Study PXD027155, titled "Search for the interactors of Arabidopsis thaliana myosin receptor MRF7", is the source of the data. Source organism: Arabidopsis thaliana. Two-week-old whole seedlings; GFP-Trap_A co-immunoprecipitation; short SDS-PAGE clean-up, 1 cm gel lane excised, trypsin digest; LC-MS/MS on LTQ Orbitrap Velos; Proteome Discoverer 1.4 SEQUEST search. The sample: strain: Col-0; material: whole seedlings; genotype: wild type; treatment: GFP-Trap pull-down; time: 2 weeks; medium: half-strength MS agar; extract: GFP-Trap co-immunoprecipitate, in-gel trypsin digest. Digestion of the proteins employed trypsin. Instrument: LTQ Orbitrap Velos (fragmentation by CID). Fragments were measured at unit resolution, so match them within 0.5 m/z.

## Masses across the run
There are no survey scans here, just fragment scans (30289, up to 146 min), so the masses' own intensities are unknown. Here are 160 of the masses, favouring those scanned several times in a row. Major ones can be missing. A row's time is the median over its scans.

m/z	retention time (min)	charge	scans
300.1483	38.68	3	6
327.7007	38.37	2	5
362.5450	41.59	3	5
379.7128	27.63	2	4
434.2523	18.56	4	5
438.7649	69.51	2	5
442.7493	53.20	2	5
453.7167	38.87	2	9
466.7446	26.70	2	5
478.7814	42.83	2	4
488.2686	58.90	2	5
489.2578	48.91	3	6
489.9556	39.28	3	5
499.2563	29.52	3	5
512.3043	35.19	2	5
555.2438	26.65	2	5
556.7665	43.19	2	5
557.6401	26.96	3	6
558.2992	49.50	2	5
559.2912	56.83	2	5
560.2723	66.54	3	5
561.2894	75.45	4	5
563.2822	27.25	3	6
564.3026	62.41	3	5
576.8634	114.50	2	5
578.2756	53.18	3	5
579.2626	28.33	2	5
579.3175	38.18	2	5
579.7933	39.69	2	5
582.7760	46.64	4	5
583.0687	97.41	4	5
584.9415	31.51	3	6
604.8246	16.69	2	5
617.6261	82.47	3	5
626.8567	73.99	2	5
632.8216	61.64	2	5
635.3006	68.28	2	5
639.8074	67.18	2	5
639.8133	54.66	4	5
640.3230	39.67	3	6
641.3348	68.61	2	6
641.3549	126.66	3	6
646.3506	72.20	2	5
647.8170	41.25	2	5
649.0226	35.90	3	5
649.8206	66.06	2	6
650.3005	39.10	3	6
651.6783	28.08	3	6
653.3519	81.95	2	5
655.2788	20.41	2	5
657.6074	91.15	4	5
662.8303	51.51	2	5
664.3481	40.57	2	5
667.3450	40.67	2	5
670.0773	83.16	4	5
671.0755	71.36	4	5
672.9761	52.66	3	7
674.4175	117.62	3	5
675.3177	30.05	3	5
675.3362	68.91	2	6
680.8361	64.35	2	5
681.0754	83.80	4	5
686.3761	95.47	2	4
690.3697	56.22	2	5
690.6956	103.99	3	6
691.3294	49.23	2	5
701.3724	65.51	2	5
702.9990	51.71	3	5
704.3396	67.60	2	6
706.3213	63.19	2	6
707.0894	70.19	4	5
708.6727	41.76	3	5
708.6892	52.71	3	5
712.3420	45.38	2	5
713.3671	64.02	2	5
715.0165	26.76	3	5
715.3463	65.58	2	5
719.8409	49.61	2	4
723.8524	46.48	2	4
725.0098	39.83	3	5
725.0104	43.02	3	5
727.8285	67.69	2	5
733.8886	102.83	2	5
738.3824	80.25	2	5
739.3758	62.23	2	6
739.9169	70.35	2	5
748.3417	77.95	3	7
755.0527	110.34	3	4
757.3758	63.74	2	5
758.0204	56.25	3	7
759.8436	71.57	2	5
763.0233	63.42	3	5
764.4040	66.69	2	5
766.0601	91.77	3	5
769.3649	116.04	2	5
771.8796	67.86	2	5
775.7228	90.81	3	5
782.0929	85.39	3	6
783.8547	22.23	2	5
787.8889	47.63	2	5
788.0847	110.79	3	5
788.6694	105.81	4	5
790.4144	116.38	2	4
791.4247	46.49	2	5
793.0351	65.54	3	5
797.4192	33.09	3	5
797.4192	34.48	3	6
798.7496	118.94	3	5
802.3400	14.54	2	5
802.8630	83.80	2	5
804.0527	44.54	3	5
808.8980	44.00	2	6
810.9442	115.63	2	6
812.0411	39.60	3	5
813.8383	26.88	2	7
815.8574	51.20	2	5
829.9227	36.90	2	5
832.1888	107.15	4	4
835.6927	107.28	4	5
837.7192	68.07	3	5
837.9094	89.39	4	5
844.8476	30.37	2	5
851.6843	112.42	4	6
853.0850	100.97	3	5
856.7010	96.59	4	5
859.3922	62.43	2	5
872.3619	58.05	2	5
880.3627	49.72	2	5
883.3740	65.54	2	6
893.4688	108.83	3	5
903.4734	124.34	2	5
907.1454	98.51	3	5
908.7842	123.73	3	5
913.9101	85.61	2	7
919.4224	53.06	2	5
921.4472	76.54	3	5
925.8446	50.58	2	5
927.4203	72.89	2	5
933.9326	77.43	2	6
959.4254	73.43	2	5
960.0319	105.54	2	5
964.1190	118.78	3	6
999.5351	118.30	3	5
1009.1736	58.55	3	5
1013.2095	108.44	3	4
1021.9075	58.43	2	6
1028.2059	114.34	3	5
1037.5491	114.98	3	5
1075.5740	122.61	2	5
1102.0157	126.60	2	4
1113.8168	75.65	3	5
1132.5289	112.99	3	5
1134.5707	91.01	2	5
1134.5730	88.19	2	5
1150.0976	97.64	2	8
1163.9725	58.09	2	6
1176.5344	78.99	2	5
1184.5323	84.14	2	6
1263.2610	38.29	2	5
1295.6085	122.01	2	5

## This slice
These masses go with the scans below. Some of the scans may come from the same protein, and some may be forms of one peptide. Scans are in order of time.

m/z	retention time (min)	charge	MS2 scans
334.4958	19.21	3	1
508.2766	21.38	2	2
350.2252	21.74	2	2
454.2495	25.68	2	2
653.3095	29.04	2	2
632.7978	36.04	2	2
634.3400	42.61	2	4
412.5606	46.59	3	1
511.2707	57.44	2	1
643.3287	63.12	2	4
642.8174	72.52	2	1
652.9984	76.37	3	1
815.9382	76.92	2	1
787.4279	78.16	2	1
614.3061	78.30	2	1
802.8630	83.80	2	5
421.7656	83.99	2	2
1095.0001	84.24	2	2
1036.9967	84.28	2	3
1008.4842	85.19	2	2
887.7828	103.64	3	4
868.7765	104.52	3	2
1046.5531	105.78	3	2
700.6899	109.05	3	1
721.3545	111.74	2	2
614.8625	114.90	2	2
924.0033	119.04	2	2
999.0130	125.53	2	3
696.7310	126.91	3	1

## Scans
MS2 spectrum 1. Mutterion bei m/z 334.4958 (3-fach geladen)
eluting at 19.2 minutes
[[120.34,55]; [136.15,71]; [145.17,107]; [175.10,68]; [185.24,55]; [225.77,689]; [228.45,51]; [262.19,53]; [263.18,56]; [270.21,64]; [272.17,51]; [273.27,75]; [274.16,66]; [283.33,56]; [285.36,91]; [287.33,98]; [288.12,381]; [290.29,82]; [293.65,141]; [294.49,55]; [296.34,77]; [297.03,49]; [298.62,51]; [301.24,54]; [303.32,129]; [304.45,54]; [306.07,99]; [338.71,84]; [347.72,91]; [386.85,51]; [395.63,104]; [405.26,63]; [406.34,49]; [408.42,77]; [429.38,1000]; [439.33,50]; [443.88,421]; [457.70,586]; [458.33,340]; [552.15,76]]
Fragment assignments: 175.10 (y1 +R); 303.32 (y2 +K); 225.77 (y3(2+) +F); 283.33 (y4(2+) +D); 347.72 (y5(2+) +E); 429.38 (y6(2+) +Y); 457.70 (y7(2+) +G); 145.17 (b2 +SG); 552.15 (b5 +YED); 285.36 (y2-H2O); 338.71 (y5-H2O(2+)); 290.29 (b3-H2O); 136.15 (imm Y)
Rank 1: SGYEDFKR, probability 0.99
Source protein: Protein MET1, chloroplastic (MET1, Q94BS2)

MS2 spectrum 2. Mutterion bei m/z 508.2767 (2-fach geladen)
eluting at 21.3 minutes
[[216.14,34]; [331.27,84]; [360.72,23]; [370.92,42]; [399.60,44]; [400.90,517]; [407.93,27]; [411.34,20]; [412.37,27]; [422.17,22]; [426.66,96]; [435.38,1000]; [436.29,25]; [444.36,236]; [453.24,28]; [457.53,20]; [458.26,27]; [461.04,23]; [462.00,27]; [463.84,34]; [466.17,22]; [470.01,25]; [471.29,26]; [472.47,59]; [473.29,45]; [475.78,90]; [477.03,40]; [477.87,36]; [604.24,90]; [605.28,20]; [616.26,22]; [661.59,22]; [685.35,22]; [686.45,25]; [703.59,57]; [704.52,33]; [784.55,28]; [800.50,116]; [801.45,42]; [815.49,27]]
Fragment assignments: 604.24 (y5); 800.50 (y7 +PV); 400.90 (y7(2+)); 444.36 (y8(2+) +S); 216.14 (b3 +AGS); 412.37 (b5 +PV); 471.29 (y4-H2O); 685.35 (y6-H2O); 686.45 (y6-NH3); 435.38 (y8-H2O(2+)); 605.28 (y5 13C); 801.45 (y7 13C)
Rank 1: AGSPVDQTIK, probability 0.80; else something unlisted, probability 0.20

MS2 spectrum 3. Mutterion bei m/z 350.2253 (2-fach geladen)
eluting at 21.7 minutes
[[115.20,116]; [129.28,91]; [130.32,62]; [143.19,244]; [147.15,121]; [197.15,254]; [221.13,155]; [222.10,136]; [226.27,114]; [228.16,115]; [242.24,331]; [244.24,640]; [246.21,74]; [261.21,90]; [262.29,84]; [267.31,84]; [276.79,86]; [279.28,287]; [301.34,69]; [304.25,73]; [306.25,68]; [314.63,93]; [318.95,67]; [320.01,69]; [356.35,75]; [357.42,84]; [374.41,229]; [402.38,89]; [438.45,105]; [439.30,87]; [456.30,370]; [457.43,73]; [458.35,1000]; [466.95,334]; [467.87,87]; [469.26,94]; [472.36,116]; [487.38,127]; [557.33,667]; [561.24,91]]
Fragment assignments: 147.15 (y1 +K); 244.24 (y2 +P); 357.42 (y3 +I); 458.35 (y4 +T); 242.24 (b3 +IAG); 456.30 (b5 +TI); 226.27 (y2-H2O); 457.43 (b5 13C)
Rank 1: IAGTIPK, probability 0.70; else AAVPTIK, probability 0.10; else something unlisted, probability 0.20
Source protein: non-specific serine/threonine protein kinase (AT9943_LOCUS3804, A0A7G2DXL8), if the peptide is right

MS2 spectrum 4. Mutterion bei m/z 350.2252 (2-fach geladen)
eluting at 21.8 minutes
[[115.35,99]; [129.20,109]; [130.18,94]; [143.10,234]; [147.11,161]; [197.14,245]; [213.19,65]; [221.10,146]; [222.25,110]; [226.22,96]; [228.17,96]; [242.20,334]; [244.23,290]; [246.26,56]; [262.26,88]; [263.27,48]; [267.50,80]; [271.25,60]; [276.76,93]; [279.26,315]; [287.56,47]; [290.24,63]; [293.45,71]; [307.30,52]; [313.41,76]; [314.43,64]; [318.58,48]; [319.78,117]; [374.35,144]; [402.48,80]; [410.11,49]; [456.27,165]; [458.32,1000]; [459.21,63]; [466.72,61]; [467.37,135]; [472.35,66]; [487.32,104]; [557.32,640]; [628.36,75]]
Fragment assignments: 147.11 (y1 +K); 244.23 (y2 +P); 458.32 (y4 +TI); 242.20 (b3 +IAG); 456.27 (b5 +TI); 129.20 (y1-H2O); 226.22 (y2-H2O); 459.21 (y4 13C)
Rank 1: IAGTIPK, probability 0.55; else AAVPTIK, probability 0.15; else something unlisted, probability 0.30
Source protein: non-specific serine/threonine protein kinase (AT9943_LOCUS3804, A0A7G2DXL8), if the peptide is right

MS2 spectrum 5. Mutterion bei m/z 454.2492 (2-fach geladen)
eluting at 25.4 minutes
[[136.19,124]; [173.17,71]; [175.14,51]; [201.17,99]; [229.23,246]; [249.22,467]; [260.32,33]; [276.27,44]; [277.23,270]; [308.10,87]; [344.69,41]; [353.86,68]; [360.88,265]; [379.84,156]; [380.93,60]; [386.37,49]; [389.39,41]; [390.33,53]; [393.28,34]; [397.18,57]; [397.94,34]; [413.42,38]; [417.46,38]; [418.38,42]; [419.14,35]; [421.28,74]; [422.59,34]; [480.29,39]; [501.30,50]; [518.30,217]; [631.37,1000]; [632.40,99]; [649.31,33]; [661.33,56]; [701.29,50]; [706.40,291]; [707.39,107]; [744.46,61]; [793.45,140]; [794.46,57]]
Fragment assignments: 276.27 (y2 +EK); 631.37 (y5 +LQN); 277.23 (b2 +IY); 632.40 (b5 +LQN); 744.46 (b6-NH3); 249.22 (a2); 518.30 (y4 or b4); 136.19 (imm Y)
Rank 1: IYLQNEK, probability 0.90
Source protein: hypothetical protein (AT9943_LOCUS2240, A0A7G2DTB7)

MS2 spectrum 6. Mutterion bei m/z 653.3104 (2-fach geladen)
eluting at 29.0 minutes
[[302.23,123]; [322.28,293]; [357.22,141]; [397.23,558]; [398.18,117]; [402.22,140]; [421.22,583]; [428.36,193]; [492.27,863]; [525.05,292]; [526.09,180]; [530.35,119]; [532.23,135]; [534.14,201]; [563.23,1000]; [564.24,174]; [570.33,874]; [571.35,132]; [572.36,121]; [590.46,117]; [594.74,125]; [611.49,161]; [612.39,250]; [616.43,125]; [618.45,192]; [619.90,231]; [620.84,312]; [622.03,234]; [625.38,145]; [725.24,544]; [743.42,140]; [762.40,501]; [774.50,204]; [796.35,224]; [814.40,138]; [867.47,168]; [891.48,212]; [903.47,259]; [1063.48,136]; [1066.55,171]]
Fragment assignments: -
Rank 1: not identified

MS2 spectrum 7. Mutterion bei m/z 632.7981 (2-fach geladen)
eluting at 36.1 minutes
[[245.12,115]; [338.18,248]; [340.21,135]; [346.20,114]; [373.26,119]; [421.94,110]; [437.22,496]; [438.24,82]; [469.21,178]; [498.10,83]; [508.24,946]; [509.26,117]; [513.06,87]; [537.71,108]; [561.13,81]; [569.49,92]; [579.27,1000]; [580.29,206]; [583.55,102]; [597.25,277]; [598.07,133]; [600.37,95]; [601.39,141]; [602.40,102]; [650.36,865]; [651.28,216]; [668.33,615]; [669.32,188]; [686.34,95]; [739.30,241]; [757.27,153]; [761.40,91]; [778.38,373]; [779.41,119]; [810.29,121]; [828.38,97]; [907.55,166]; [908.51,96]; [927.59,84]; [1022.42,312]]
Fragment assignments: 338.18 (y2 +M[+31.9898]R); 437.22 (y3 +V); 508.24 (y4 +A); 579.27 (y5 +A); 650.36 (y6 +A); 778.38 (y7 +Q); 907.55 (y8 +E); 1022.42 (y9 +D); 686.34 (b6); 757.27 (b7 +A); 828.38 (b8 +A); 761.40 (y7-NH3); 340.21 (b3-H2O); 469.21 (b4-H2O); 597.25 (b5-H2O); 668.33 (b6-H2O); 739.30 (b7-H2O); 810.29 (b8-H2O); 438.24 (y3 13C); 509.26 (y4 13C); 580.29 (y5 13C); 598.07 (b5-H2O 13C); 651.28 (y6 13C); 669.32 (b6-H2O 13C); 779.41 (y7 13C); 908.51 (y8 13C)
Rank 1: ELDEQAAAVM[+31.9898]R, probability 0.90
Source protein: AT4g32260/F10M6_100 (PDE334, Q42139)

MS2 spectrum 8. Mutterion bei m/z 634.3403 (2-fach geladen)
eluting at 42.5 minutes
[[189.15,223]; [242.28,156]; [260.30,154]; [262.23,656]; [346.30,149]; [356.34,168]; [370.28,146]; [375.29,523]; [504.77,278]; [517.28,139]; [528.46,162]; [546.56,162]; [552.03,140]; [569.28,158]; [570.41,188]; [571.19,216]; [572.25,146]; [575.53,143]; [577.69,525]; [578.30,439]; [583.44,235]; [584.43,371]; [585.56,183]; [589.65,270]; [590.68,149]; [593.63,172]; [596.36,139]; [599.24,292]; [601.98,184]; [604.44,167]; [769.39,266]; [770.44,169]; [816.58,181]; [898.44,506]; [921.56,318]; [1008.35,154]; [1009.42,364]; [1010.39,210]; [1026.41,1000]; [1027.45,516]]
Fragment assignments: 346.30 (y4); 769.39 (y7 +EFF); 898.44 (y8 +E); 1026.41 (y9 +Q); 577.69 (y10(2+) +K); 242.28 (b2 +LK); 370.28 (b3 +Q); 770.44 (y7 13C); 1027.45 (y9 13C)
Rank 1: LKQEEFFGAAK, probability 0.99
Source protein: Carotenoid 9,10(9',10')-cleavage dioxygenase 1 (CCD1, O65572)

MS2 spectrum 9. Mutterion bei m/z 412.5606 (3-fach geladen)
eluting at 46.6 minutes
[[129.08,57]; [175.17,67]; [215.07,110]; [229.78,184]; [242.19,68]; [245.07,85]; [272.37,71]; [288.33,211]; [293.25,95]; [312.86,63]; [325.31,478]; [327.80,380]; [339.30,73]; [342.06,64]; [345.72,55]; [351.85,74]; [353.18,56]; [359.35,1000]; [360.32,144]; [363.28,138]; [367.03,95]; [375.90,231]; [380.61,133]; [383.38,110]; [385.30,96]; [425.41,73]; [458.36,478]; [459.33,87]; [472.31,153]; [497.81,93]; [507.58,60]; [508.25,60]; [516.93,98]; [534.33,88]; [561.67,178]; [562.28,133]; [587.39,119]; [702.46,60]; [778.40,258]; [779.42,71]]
Fragment assignments: 175.17 (y1 +R); 363.28 (y3 +ST); 325.31 (y6(2+) +KTG); 778.40 (y7 +E); 293.25 (y8(3+) +V); 272.37 (b3 +TGL); 359.35 (b4 +S); 458.36 (b5 +V); 229.78 (b5(2+)); 587.39 (b6 +E); 360.32 (b4 13C); 459.33 (b5 13C); 779.42 (y7 13C)
Rank 1: TGLSVEKTGSTR, probability 0.80; else something unlisted, probability 0.20
Source protein: Alpha-galactosidase (Q9LIN8), if the peptide is right

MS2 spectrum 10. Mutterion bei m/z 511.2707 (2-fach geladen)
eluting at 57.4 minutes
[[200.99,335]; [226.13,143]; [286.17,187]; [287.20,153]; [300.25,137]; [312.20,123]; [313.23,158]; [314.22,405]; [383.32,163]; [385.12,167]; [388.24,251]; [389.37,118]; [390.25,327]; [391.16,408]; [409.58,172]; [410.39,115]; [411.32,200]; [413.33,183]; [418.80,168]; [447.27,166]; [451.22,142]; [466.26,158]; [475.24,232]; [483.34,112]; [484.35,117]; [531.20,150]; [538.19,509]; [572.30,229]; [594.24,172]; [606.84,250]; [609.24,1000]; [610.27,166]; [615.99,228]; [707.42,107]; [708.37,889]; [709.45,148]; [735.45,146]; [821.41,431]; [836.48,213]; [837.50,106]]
Fragment assignments: 391.16 (y3 +TDR); 538.19 (y4 +F); 708.37 (y6 +AV); 314.22 (b3 +AIE); 385.12 (b4 +A); 484.35 (b5 +V); 466.26 (b5-H2O); 286.17 (a3); 709.45 (y6 13C)
Rank 1: AIEAVFTDR, probability 0.99
Source protein: Syntaxin of plants 61 (SYP61, A0A1P8APJ2)

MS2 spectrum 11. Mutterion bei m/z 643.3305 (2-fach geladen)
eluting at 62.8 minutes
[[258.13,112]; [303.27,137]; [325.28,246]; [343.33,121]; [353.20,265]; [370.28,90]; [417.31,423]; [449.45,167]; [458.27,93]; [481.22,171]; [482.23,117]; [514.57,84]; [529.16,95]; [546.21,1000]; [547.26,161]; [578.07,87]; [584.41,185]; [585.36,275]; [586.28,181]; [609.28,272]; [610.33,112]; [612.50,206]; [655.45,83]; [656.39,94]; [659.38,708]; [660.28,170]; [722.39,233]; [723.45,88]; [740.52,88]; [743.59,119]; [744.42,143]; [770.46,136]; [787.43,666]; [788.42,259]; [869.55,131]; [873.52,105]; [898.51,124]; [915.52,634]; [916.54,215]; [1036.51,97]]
Fragment assignments: -
Rank 1: no confident match

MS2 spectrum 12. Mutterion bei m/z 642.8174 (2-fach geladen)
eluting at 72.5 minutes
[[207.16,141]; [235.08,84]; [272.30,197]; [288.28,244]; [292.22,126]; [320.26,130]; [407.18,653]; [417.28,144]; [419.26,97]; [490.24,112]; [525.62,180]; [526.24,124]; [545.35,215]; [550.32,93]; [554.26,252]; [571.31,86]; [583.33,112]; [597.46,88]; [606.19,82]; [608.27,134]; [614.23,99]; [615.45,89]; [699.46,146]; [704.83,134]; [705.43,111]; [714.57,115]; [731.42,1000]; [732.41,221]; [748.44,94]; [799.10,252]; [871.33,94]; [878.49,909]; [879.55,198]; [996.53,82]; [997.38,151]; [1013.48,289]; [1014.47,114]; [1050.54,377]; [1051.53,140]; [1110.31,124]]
Fragment assignments: 288.28 (y2 +IR); 417.28 (y3 +E); 545.35 (y4 +Q); 731.42 (y6 +VS); 878.49 (y7 +F); 1050.54 (y8 +D[+57.0215]); 235.08 (b2 +AY); 407.18 (b3 +D[+57.0215]); 554.26 (b4 +F); 997.38 (b8); 207.16 (a2); 526.24 (a4); 732.41 (y6 13C); 879.55 (y7 13C); 1051.53 (y8 13C)
Rank 1: AYD[+57.0215]FVSQEIR, probability 0.85; else something unlisted, probability 0.15
Source protein: Photosystem II D2 protein (psbD, P56761)

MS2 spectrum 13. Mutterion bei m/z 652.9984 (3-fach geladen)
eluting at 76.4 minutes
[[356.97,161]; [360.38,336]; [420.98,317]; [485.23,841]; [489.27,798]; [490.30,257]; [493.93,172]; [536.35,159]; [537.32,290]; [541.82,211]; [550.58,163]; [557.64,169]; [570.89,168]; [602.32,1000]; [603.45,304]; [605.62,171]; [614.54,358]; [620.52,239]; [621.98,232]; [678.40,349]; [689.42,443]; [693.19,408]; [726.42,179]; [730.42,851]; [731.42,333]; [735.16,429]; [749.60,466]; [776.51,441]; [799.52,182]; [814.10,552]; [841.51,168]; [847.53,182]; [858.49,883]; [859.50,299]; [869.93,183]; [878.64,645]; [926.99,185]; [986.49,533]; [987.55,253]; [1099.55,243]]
Fragment assignments: 360.38 (y3 +NAR); 489.27 (y4 +E); 602.32 (y5 +L); 730.42 (y6 +Q); 858.49 (y7 +Q); 693.19 (y12(2+)); 749.60 (y13(2+) +L); 814.10 (y14(2+) +E); 878.64 (y15(2+) +E); 986.49 (b9); 493.93 (b9(2+)); 614.54 (b11(2+) +IQ); 678.40 (b12(2+) +Q); 735.16 (b13(2+) +L); 799.52 (b14(2+) +E); 847.53 (b15-H2O(2+)); 550.58 (y10(2+) or b10(2+)); 841.51 (y7-NH3 or b7-NH3); 869.93 (y15-NH3(2+) or y15-H2O(2+)); 1099.55 (b10 or y10); 490.30 (y4 13C); 603.45 (y5 13C); 731.42 (y6 13C); 859.50 (y7 13C); 987.55 (b9 13C)
Rank 1: NSEELREGAIQQLENAR, probability 0.99
Source protein: ATP synthase subunit b, chloroplastic (atpF, P56759)

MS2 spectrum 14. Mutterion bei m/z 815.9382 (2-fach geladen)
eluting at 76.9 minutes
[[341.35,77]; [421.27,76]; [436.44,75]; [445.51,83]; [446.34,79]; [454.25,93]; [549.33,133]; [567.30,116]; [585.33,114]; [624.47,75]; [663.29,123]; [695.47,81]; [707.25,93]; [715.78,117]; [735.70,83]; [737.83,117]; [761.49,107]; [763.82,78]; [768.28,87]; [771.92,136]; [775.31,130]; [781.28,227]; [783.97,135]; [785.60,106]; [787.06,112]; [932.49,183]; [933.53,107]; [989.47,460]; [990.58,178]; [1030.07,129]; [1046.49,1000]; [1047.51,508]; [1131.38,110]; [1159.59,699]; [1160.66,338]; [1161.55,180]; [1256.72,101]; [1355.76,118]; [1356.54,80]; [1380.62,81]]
Fragment assignments: 932.49 (y9); 989.47 (y10 +G); 1046.49 (y11 +G); 1159.59 (y12 +I); 737.83 (y15(2+) +TTI); 585.33 (b6); 1256.72 (b14); 1355.76 (b15 +V); 341.35 (b4-H2O); 454.25 (b5-H2O); 567.30 (b6-H2O); 624.47 (b7-H2O); 933.53 (y9 13C); 990.58 (y10 13C); 1047.51 (y11 13C); 1160.66 (y12 13C)
Rank 1: GVTTIIGGGD[+57.0215]SVAAVEK, probability 0.70; else something unlisted, probability 0.30
Source protein: Phosphoglycerate kinase 1, chloroplastic (PGK1, Q9LD57) (or a close relative), if the peptide is right

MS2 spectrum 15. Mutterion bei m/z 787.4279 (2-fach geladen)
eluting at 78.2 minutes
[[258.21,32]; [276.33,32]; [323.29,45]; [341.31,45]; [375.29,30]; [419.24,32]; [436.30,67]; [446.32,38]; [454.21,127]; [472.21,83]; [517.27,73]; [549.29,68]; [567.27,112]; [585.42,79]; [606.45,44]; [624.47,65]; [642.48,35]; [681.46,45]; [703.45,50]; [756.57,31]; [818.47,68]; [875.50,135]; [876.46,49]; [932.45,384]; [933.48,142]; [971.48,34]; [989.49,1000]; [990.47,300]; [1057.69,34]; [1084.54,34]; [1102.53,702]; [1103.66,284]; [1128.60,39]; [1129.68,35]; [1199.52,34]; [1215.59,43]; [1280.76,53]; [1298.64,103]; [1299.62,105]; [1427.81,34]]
Fragment assignments: 276.33 (y2 +EK); 375.29 (y3 +V); 446.32 (y4 +A); 517.27 (y5 +A); 703.45 (y7 +SV); 818.47 (y8 +D); 875.50 (y9 +G); 932.45 (y10 +G); 989.49 (y11 +G); 1102.53 (y12 +I); 1215.59 (y13 +I); 472.21 (b5); 585.42 (b6 +I); 642.48 (b7 +G); 756.57 (b9 +GG); 1057.69 (b12 +DSV); 1128.60 (b13 +A); 1199.52 (b14 +A); 1298.64 (b15 +V); 1427.81 (b16 +E); 971.48 (y11-H2O); 1084.54 (y12-H2O); 1299.62 (y14-NH3); 341.31 (b4-H2O); 454.21 (b5-H2O); 567.27 (b6-H2O); 624.47 (b7-H2O); 681.46 (b8-H2O); 1280.76 (b15-H2O); 876.46 (y9 13C); 933.48 (y10 13C); 990.47 (y11 13C); 1103.66 (y12 13C)
Rank 1: GVTTIIGGGDSVAAVEK, probability 0.99
Source protein: Phosphoglycerate kinase 1, chloroplastic (PGK1, Q9LD57) (or a close relative)

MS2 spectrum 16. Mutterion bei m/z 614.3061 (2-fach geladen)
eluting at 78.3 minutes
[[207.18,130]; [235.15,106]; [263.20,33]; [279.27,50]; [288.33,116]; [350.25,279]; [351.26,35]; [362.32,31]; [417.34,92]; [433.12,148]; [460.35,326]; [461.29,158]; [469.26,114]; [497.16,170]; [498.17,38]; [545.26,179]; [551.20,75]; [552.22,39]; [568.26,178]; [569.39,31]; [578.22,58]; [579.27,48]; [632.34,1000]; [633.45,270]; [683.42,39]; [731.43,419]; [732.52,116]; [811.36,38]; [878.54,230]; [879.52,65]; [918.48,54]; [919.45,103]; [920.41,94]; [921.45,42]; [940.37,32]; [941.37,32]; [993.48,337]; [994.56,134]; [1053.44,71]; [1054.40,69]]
Relative to scan 12, the neutral mass is about 57.02 Da lighter. The peaks in common include scan 12's b2, y2, y3, y4, y6 and y7. Shifted by that mass: scan 12's b3 to 350.25, b4 to 497.16, b8 to 940.37, y8 to 993.48.
Fragment assignments: 288.33 (y2 +IR); 417.34 (y3 +E); 545.26 (y4 +Q); 632.34 (y5 +S); 731.43 (y6 +V); 878.54 (y7 +F); 993.48 (y8 +D); 235.15 (b2 +AY); 350.25 (b3 +D); 497.16 (b4 +F); 683.42 (b6 +VS); 811.36 (b7 +Q); 940.37 (b8 +E); 1053.44 (b9 +I); 578.22 (b5-H2O); 207.18 (a2); 469.26 (a4); 568.26 (a5); 351.26 (b3 13C); 498.17 (b4 13C); 633.45 (y5 13C); 732.52 (y6 13C); 879.52 (y7 13C); 994.56 (y8 13C)
Rank 1: AYDFVSQEIR, probability 0.99
Source protein: Photosystem II D2 protein (psbD, P56761)

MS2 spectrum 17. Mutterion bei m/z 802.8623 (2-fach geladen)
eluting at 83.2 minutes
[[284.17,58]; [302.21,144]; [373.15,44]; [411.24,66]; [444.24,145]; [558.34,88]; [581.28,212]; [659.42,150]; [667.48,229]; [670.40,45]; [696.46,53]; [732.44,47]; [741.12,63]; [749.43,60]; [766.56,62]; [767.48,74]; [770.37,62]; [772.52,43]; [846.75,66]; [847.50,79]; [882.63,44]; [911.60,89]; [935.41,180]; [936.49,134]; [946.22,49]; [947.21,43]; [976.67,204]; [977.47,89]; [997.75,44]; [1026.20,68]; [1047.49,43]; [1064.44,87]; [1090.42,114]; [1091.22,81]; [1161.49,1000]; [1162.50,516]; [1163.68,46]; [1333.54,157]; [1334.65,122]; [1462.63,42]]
Fragment assignments: 411.24 (y3 +YTK); 558.34 (y4 +F); 659.42 (y5 +T); 935.41 (y7 +FE); 1064.44 (y8 +E); 1161.49 (y9 +P); 581.28 (y9(2+)); 1333.54 (y10 +D[+57.0215]); 667.48 (y10(2+)); 1462.63 (y11 +E); 767.48 (y12(2+) +A); 444.24 (b4); 670.40 (b6 +PE); 770.37 (y6-H2O); 936.49 (y7 13C); 1162.50 (y9 13C); 1334.65 (y10 13C)
Rank 1: AAED[+57.0215]PEFETFYTK, probability 0.90
Source protein: Photosystem II D2 protein (psbD, P56761)

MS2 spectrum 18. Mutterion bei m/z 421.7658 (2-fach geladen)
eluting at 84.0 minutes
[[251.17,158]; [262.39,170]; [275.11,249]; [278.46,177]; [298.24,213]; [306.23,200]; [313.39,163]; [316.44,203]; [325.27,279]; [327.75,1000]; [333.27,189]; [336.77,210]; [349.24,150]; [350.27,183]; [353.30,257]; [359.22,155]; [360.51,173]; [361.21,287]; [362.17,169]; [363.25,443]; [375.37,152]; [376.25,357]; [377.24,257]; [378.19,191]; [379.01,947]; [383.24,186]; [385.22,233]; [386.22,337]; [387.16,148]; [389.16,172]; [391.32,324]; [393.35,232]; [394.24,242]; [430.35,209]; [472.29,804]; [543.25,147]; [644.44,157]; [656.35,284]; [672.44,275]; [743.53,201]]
Fragment assignments: -
Rank 1: no reliable match

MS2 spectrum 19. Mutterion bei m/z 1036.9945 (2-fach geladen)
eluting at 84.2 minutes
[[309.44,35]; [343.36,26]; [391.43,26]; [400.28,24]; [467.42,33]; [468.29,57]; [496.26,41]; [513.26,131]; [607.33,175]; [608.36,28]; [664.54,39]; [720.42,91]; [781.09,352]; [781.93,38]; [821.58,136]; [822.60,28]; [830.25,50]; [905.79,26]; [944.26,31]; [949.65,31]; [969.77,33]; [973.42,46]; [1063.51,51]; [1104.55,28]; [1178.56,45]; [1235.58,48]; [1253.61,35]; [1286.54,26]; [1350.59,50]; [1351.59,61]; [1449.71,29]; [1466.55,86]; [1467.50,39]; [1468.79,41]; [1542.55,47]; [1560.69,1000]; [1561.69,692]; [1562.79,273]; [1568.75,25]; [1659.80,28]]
Fragment assignments: 607.33 (y5); 720.42 (y6 +I); 949.65 (y8 +QT); 1063.51 (y9 +N); 1178.56 (y10 +D); 1350.59 (y11 +D[+57.0215]); 1560.69 (y13 +PL); 781.09 (y13(2+)); 1659.80 (y14 +V); 944.26 (y16(2+) +LN); 513.26 (b5); 1466.55 (b13); 496.26 (b5-NH3); 1235.58 (b11-NH3); 1449.71 (b13-NH3); 821.58 (y14-H2O(2+) or y7); 608.36 (y5 13C); 1467.50 (b13 13C); 1561.69 (y13 13C)
Rank 1: ADLNVPLD[+57.0215]DNQTITDDTR, probability 0.65; else ADLNVPLDD[+57.0215]NQTITDDTR, probability 0.10; else something unlisted, probability 0.25
Source protein: Phosphoglycerate kinase 1, chloroplastic (PGK1, Q9LD57), if the peptide is right

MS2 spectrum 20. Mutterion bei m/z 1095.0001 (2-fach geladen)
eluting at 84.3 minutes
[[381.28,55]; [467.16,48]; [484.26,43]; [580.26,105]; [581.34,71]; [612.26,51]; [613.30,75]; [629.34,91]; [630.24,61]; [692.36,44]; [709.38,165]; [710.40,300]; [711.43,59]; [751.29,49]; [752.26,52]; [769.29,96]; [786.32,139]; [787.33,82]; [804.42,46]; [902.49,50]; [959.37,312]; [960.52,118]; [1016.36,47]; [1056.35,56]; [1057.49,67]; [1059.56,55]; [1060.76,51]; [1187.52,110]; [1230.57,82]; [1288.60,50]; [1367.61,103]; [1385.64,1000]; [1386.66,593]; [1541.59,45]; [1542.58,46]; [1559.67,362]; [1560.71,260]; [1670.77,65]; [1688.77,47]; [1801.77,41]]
Fragment assignments: 381.28 (y3 +SFK); 629.34 (y5 +TF); 902.49 (y8 +GSE); 959.37 (y9 +G); 1187.52 (y11 +ID); 1288.60 (y12 +T); 1385.64 (y13 +P); 1559.67 (y14 +C[+71.0371]); 1801.77 (y16 +NQ); 630.24 (b7); 804.42 (b8 +C[+71.0371]); 1230.57 (b12); 1056.35 (y10-H2O); 1367.61 (y13-H2O); 1541.59 (y14-H2O); 1670.77 (y15-NH3); 484.26 (b6-H2O); 613.30 (b7-NH3); 786.32 (b8-H2O); 960.52 (y9 13C); 1386.66 (y13 13C)
Rank 1: GTGTANQC[+71.0371]PTIDGGSETFSFK, probability 0.90
Source protein: Oxygen-evolving enhancer protein 1-1, chloroplastic (PSBO1, P23321) (or a close relative)

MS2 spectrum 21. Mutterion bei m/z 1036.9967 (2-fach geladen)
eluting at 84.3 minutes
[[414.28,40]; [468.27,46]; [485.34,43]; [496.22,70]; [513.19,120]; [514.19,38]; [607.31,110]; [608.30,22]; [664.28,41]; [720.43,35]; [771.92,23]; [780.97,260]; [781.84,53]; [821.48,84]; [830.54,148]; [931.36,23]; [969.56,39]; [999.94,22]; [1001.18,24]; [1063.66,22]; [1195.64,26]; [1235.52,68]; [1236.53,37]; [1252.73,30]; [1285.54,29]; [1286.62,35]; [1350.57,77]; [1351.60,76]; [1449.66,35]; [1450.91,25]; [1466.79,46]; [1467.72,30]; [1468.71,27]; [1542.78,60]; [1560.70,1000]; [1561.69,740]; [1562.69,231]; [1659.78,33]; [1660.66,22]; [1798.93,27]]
Fragment assignments: 607.31 (y5); 720.43 (y6 +I); 1063.66 (y9 +NQT); 1350.57 (y11 +DD[+57.0215]); 1560.70 (y13 +PL); 780.97 (y13(2+)); 1659.78 (y14 +V); 830.54 (y14(2+)); 414.28 (b4); 513.19 (b5 +V); 1252.73 (b11); 1466.79 (b13 +TI); 1542.78 (y13-H2O); 771.92 (y13-H2O(2+)); 496.22 (b5-NH3); 1449.66 (b13-NH3); 485.34 (a5); 821.48 (y7 or b8-NH3); 514.19 (b5 13C); 608.30 (y5 13C); 1351.60 (y11 13C); 1467.72 (b13 13C); 1561.69 (y13 13C); 1660.66 (y14 13C)
Rank 1: ADLNVPLDD[+57.0215]NQTITDDTR, probability 0.30; else ADLNVPLD[+57.0215]DNQTITDDTR, probability 0.10; else something unlisted, probability 0.60
Source protein: Phosphoglycerate kinase 1, chloroplastic (PGK1, Q9LD57), if the peptide is right

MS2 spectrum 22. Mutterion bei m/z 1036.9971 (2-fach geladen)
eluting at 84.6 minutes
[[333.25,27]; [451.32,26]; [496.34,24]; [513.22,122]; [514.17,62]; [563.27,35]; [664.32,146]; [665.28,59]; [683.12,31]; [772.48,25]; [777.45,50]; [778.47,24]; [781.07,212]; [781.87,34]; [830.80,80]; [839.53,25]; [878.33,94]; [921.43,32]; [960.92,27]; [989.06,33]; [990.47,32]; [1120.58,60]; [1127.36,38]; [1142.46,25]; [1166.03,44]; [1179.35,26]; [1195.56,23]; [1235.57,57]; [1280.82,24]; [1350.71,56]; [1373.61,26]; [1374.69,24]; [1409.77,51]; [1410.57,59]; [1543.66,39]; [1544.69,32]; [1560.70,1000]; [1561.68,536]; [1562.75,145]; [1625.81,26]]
Fragment assignments: 563.27 (y4); 664.32 (y5 +T); 777.45 (y6 +I); 878.33 (y7 +T); 1120.58 (y9 +NQ); 1235.57 (y10 +D); 1350.71 (y11 +D); 1560.70 (y13 +PL); 781.07 (y13(2+)); 830.80 (y14(2+) +V); 513.22 (b5); 1195.56 (b11); 1409.77 (b13 +TI); 1625.81 (b15 +TD); 1543.66 (y13-NH3); 496.34 (b5-NH3); 665.28 (y5 13C); 778.47 (y6 13C); 1544.69 (y13-NH3 13C); 1561.68 (y13 13C)
Rank 1: ADLNVPLDDNQTITDD[+57.0215]TR, probability 0.50; else ADLNVPLDDNQTITD[+57.0215]DTR, probability 0.10; else something unlisted, probability 0.40
Source protein: Phosphoglycerate kinase 1, chloroplastic (PGK1, Q9LD57), if the peptide is right

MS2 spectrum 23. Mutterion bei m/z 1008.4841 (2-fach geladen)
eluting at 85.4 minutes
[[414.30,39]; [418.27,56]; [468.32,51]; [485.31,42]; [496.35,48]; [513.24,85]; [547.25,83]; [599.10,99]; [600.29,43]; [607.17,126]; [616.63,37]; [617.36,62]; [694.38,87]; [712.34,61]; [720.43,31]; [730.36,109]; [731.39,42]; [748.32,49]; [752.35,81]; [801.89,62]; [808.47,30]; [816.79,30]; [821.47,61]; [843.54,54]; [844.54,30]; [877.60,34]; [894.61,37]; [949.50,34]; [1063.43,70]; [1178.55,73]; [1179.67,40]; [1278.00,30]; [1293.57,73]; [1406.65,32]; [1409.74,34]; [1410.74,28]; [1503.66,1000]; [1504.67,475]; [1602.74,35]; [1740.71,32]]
Fragment assignments: 607.17 (y5); 720.43 (y6 +I); 949.50 (y8 +QT); 1063.43 (y9 +N); 1293.57 (y11 +DD); 1406.65 (y12 +L); 1503.66 (y13 +P); 752.35 (y13(2+)); 1602.74 (y14 +V); 801.89 (y14(2+)); 414.30 (b4); 513.24 (b5 +V); 1409.74 (b13); 1740.71 (b16 +TDD); 496.35 (b5-NH3); 485.31 (a5); 1410.74 (b13 13C); 1504.67 (y13 13C)
Rank 1: ADLNVPLDDNQTITDDTR, probability 0.99
Source protein: Phosphoglycerate kinase 1, chloroplastic (PGK1, Q9LD57)

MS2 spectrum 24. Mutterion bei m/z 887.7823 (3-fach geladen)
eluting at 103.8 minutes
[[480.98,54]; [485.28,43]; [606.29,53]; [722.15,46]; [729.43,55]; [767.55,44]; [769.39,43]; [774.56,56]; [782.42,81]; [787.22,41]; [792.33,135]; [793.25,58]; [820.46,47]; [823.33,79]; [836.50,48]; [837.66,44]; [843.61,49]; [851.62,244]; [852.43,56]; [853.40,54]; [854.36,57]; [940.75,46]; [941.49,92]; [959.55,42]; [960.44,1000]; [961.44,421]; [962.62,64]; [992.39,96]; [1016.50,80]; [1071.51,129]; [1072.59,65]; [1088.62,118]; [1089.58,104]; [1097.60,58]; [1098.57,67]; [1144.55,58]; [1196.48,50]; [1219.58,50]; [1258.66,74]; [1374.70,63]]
Fragment assignments: 960.44 (y9); 1088.62 (y10 +Q); 729.43 (b7); 941.49 (b9 +VI); 1097.60 (b11 +GV); 851.62 (b16(2+)); 485.28 (y5-H2O); 961.44 (y9 13C)
Rank 1: SKPETGEVIGVFESLQPSD[+57.0215]TDLGAK, probability 0.20; else SKPETGEVIGVFESLQPSDTD[+57.0215]LGAK, probability 0.15; else something unlisted, probability 0.65
Source protein: Oxygen-evolving enhancer protein 1-1, chloroplastic (PSBO1, P23321) (or a close relative), if the peptide is right

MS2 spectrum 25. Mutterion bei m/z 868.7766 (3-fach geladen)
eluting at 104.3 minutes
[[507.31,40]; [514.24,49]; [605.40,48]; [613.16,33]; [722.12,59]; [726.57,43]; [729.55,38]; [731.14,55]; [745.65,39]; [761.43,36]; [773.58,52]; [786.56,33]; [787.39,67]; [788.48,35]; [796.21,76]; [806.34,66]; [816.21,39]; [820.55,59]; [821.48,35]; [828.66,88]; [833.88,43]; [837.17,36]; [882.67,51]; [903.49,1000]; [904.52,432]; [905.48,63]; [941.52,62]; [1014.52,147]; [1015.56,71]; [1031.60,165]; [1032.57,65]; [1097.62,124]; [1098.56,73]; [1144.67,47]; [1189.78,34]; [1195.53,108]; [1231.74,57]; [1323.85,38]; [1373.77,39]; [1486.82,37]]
Fragment assignments: 806.34 (y8); 903.49 (y9 +P); 1031.60 (y10 +Q); 1144.67 (y11 +L); 1231.74 (y12 +S); 1195.53 (y23(2+)); 729.55 (b7); 828.66 (b8 +V); 941.52 (b9 +I); 1097.62 (b11 +GV); 1373.77 (b13 +FE); 731.14 (b14(2+) +S); 787.39 (b15(2+) +L); 1014.52 (y10-NH3); 904.52 (y9 13C); 1015.56 (y10-NH3 13C); 1032.57 (y10 13C); 1098.56 (b11 13C)
Rank 1: SKPETGEVIGVFESLQPSDTDLGAK, probability 0.90
Source protein: Oxygen-evolving enhancer protein 1-1, chloroplastic (PSBO1, P23321) (or a close relative)

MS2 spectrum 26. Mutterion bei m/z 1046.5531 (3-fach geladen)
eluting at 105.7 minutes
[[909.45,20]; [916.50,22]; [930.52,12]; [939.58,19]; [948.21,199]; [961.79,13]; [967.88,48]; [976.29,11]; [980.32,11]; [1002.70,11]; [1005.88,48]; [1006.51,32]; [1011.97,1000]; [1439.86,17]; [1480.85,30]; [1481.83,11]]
Fragment assignments: 948.21 (y17(2+)); 1011.97 (y18(2+) or b19(2+))
Rank 1: GKRGLFVFPLQSLVTGASYSYSWM[+15.9949]SLAR, probability 0.60; else something unlisted, probability 0.40
Source protein: Molybdenum cofactor sulfurase-like protein (At4g22980, O82746), if the peptide is right

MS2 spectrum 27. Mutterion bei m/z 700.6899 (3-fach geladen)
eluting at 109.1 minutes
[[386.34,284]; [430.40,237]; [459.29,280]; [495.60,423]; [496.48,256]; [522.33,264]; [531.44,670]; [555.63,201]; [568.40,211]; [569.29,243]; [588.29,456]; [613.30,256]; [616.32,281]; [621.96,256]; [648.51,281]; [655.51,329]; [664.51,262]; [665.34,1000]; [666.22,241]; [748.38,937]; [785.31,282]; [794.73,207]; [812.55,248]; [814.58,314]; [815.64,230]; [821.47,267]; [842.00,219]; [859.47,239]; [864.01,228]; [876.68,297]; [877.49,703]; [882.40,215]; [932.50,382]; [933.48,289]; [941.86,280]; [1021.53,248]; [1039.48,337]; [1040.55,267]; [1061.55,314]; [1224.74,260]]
Fragment assignments: -
Rank 1: unassigned

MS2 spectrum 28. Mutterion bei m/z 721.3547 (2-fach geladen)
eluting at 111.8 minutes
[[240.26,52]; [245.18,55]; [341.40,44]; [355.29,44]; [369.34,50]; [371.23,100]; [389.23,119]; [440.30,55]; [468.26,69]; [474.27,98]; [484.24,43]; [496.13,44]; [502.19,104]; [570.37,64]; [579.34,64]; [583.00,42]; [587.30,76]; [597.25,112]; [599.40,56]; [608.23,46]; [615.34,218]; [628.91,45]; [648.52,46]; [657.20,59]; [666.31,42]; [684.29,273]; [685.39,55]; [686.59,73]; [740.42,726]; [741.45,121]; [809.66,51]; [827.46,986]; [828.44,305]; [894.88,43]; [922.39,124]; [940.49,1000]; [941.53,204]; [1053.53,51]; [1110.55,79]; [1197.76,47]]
Fragment assignments: 740.42 (y6); 827.46 (y7 +S); 940.49 (y8 +L); 1053.53 (y9 +I); 1110.55 (y10 +G); 1197.76 (y11 +S); 599.40 (y11(2+)); 389.23 (b4); 502.19 (b5 +I); 615.34 (b6 +L); 484.24 (b5-H2O); 597.25 (b6-H2O); 684.29 (b7-H2O); 474.27 (a5); 587.30 (a6); 685.39 (b7-H2O 13C); 741.45 (y6 13C); 828.44 (y7 13C); 941.53 (y8 13C)
Rank 1: DESGILSPFSFSR, probability 0.99
Source protein: Cinnamyl alcohol dehydrogenase 7 (CAD7, Q02971)

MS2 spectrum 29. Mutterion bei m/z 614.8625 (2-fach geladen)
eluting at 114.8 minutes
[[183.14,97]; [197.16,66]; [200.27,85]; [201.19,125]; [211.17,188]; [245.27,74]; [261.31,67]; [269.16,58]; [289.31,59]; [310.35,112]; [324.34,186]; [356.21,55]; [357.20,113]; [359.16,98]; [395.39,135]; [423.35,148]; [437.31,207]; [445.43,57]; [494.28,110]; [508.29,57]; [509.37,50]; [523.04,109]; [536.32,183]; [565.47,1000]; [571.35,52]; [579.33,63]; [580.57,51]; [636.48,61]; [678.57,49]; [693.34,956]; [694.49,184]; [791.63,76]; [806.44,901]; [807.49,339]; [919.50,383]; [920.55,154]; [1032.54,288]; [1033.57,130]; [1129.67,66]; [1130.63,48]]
Fragment assignments: 310.35 (y2 +YK); 423.35 (y3 +L); 494.28 (y4 +A); 565.47 (y5 +A); 693.34 (y6 +K); 261.31 (b2 +FL); 536.32 (b4 +FQ); 806.44 (b7 +KAA); 919.50 (b8 +L); 508.29 (a4); 636.48 (a5); 694.49 (y6 13C); 807.49 (b7 13C); 920.55 (b8 13C)
Rank 1: FLFQKAALYK, probability 0.98
Source protein: Pyruvate kinase (At3g52990, Q94KE3)

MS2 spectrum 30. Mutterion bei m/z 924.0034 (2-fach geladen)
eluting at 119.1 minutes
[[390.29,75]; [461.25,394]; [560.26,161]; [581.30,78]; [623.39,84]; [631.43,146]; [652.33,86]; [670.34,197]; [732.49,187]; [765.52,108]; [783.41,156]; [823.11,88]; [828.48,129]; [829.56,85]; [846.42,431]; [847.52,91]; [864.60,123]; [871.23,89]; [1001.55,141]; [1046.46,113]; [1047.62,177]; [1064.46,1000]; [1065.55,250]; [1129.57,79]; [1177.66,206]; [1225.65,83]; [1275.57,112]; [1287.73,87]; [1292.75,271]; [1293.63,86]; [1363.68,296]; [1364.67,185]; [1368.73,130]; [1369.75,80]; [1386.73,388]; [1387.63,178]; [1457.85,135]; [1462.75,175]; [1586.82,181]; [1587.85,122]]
Fragment assignments: 390.29 (y3 +ENK); 461.25 (y4 +A); 560.26 (y5 +V); 631.43 (y6 +A); 732.49 (y7 +T); 846.42 (y8 +N); 1064.46 (y10 +FA); 1177.66 (y11 +I); 1292.75 (y12 +D); 1363.68 (y13 +A); 1462.75 (y14 +V); 670.34 (b7); 783.41 (b8 +I); 1001.55 (b10 +FA); 1287.73 (b13 +NTA); 1386.73 (b14 +V); 1457.85 (b15 +A); 1586.82 (b16 +E); 828.48 (y8-H2O); 1046.46 (y10-H2O); 581.30 (y11-NH3(2+)); 1275.57 (y12-NH3); 823.11 (y16-H2O(2+)); 652.33 (b7-H2O); 765.52 (b8-H2O); 1368.73 (b14-H2O); 829.56 (y8-H2O 13C); 847.52 (y8 13C); 1065.55 (y10 13C); 1293.63 (y12 13C); 1364.67 (y13 13C); 1387.63 (b14 13C); 1587.85 (b16 13C)
Rank 1: IASLVADIFANTAVAENK, probability 0.99
Source protein: Protein PLASTID TRANSCRIPTIONALLY ACTIVE 16, chloroplastic (PTAC16, Q9STF2)

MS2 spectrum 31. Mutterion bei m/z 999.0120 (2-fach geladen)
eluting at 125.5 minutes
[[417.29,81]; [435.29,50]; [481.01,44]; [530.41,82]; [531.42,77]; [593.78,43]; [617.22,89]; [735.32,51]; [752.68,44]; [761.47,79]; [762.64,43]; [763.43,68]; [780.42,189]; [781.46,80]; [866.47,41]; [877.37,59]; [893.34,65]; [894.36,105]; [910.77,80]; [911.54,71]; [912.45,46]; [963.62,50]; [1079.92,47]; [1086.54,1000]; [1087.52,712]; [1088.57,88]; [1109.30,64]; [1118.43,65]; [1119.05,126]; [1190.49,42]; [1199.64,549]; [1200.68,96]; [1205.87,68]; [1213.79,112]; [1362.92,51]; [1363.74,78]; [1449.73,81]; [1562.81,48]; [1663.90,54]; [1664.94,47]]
Fragment assignments: 761.47 (y7); 1086.54 (y10 +PDL); 1199.64 (y11 +L); 1449.73 (y13 +SY); 1562.81 (y14 +L); 1663.90 (y15 +T); 435.29 (b3 +FE[+57.0215]T); 417.29 (b3-H2O); 530.41 (b4-H2O); 617.22 (b5-H2O); 780.42 (b6-H2O); 893.34 (b7-H2O); 894.36 (b7-NH3); 762.64 (y7 13C); 781.46 (b6-H2O 13C); 1087.52 (y10 13C); 1200.68 (y11 13C); 1664.94 (y15 13C)
Rank 1: FE[+57.0215]TLSYLPDLSDVELAK, probability 0.30; else [+57.0215]-FETLSYLPDLSDVELAK, probability 0.05; else something unlisted, probability 0.65
Source protein: Ribulose bisphosphate carboxylase small subunit 2B, chloroplastic (RBCS-2B, P10797) (or a close relative), if the peptide is right

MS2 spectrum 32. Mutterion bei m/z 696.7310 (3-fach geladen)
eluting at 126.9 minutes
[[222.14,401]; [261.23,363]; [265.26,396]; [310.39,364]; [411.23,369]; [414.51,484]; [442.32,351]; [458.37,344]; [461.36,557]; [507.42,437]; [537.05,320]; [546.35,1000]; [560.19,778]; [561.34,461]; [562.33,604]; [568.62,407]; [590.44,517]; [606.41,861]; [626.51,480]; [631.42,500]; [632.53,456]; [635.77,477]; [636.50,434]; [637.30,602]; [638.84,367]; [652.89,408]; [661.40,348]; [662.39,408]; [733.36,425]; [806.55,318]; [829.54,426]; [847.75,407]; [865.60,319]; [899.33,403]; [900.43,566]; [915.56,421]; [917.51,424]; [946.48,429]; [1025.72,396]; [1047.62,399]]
Fragment assignments: 261.23 (y2 +NK); 461.36 (y4 +AE); 631.42 (y6 +AV); 917.51 (y9 +ANT); 626.51 (b6)
Rank 1: LKIASLVADIFANTAVAENK, probability 0.90
Source protein: Protein PLASTID TRANSCRIPTIONALLY ACTIVE 16, chloroplastic (PTAC16, Q9STF2)

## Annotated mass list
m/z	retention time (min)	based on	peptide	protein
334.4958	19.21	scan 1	SGYEDFKR	MET1
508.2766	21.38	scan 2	AGSPVDQTIK (uncertain)	-
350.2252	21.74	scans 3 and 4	IAGTIPK (uncertain)	non-specific serine/threonine protein kinase (A0A7G2DXL8), if the peptide is right
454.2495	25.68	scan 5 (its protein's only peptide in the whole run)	IYLQNEK	hypothetical protein (A0A7G2DTB7) (rests on one peptide)
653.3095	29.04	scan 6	unknown	-
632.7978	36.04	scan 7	ELDEQAAAVM[+31.9898]R	PDE334
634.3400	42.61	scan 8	LKQEEFFGAAK	CCD1
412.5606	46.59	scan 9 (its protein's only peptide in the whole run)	TGLSVEKTGSTR (uncertain)	Alpha-galactosidase (Q9LIN8), if the peptide is right (rests on one peptide)
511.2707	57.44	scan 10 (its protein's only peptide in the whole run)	AIEAVFTDR	SYP61 (rests on one peptide)
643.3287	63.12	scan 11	unknown	-
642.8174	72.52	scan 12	AYD[+57.0215]FVSQEIR	psbD
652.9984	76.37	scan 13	NSEELREGAIQQLENAR	atpF
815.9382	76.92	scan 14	GVTTIIGGGD[+57.0215]SVAAVEK (uncertain)	PGK1 (or a close relative), if the peptide is right
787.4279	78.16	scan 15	GVTTIIGGGDSVAAVEK	PGK1 (or a close relative)
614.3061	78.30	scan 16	AYDFVSQEIR	psbD
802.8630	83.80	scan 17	AAED[+57.0215]PEFETFYTK	psbD
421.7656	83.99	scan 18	unknown	-
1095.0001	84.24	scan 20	GTGTANQC[+71.0371]PTIDGGSETFSFK	PSBO1 (or a close relative)
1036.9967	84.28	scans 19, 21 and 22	ADLNVPLD[+57.0215]DNQTITDDTR (uncertain)	PGK1, if the peptide is right
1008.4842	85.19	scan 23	ADLNVPLDDNQTITDDTR	PGK1
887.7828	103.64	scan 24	SKPETGEVIGVFESLQPSD[+57.0215]TDLGAK (only a guess)	PSBO1 (or a close relative), if the peptide is right
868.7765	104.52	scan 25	SKPETGEVIGVFESLQPSDTDLGAK	PSBO1 (or a close relative)
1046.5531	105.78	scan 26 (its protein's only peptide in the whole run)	GKRGLFVFPLQSLVTGASYSYSWM[+15.9949]SLAR (uncertain)	Molybdenum cofactor sulfurase-like protein (O82746), if the peptide is right (rests on one peptide)
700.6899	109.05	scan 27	unknown	-
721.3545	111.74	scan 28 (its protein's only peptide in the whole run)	DESGILSPFSFSR	CAD7 (rests on one peptide)
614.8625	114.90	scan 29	FLFQKAALYK	Pyruvate kinase (Q94KE3)
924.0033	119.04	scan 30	IASLVADIFANTAVAENK	PTAC16
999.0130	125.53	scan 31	FE[+57.0215]TLSYLPDLSDVELAK (only a guess)	RBCS-2B (or a close relative), if the peptide is right
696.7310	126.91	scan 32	LKIASLVADIFANTAVAENK	PTAC16

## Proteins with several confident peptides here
- Scans 12, 16 and 17: 2 peptides of Photosystem II D2 protein (psbD, P56761). These scans cover residues 296-318 of its 353 residues.
- Scans 15 and 23: 2 peptides of Phosphoglycerate kinase 1, chloroplastic (PGK1, Q9LD57). These scans cover residues 99-116 and 425-441 of its 481 residues. 1 of the peptides could also come from a close relative. Scans 14, 19, 21 and 22 may belong here too.
- Scans 20 and 25: 2 peptides of Oxygen-evolving enhancer protein 1-1, chloroplastic (PSBO1, P23321). These scans cover residues 107-127 and 292-316 of its 332 residues. Each could also come from a close relative. Scan 24 may belong here too.
- Scans 30 and 32: 2 peptides of Protein PLASTID TRANSCRIPTIONALLY ACTIVE 16, chloroplastic (PTAC16, Q9STF2). These scans cover residues 299-318 of its 510 residues.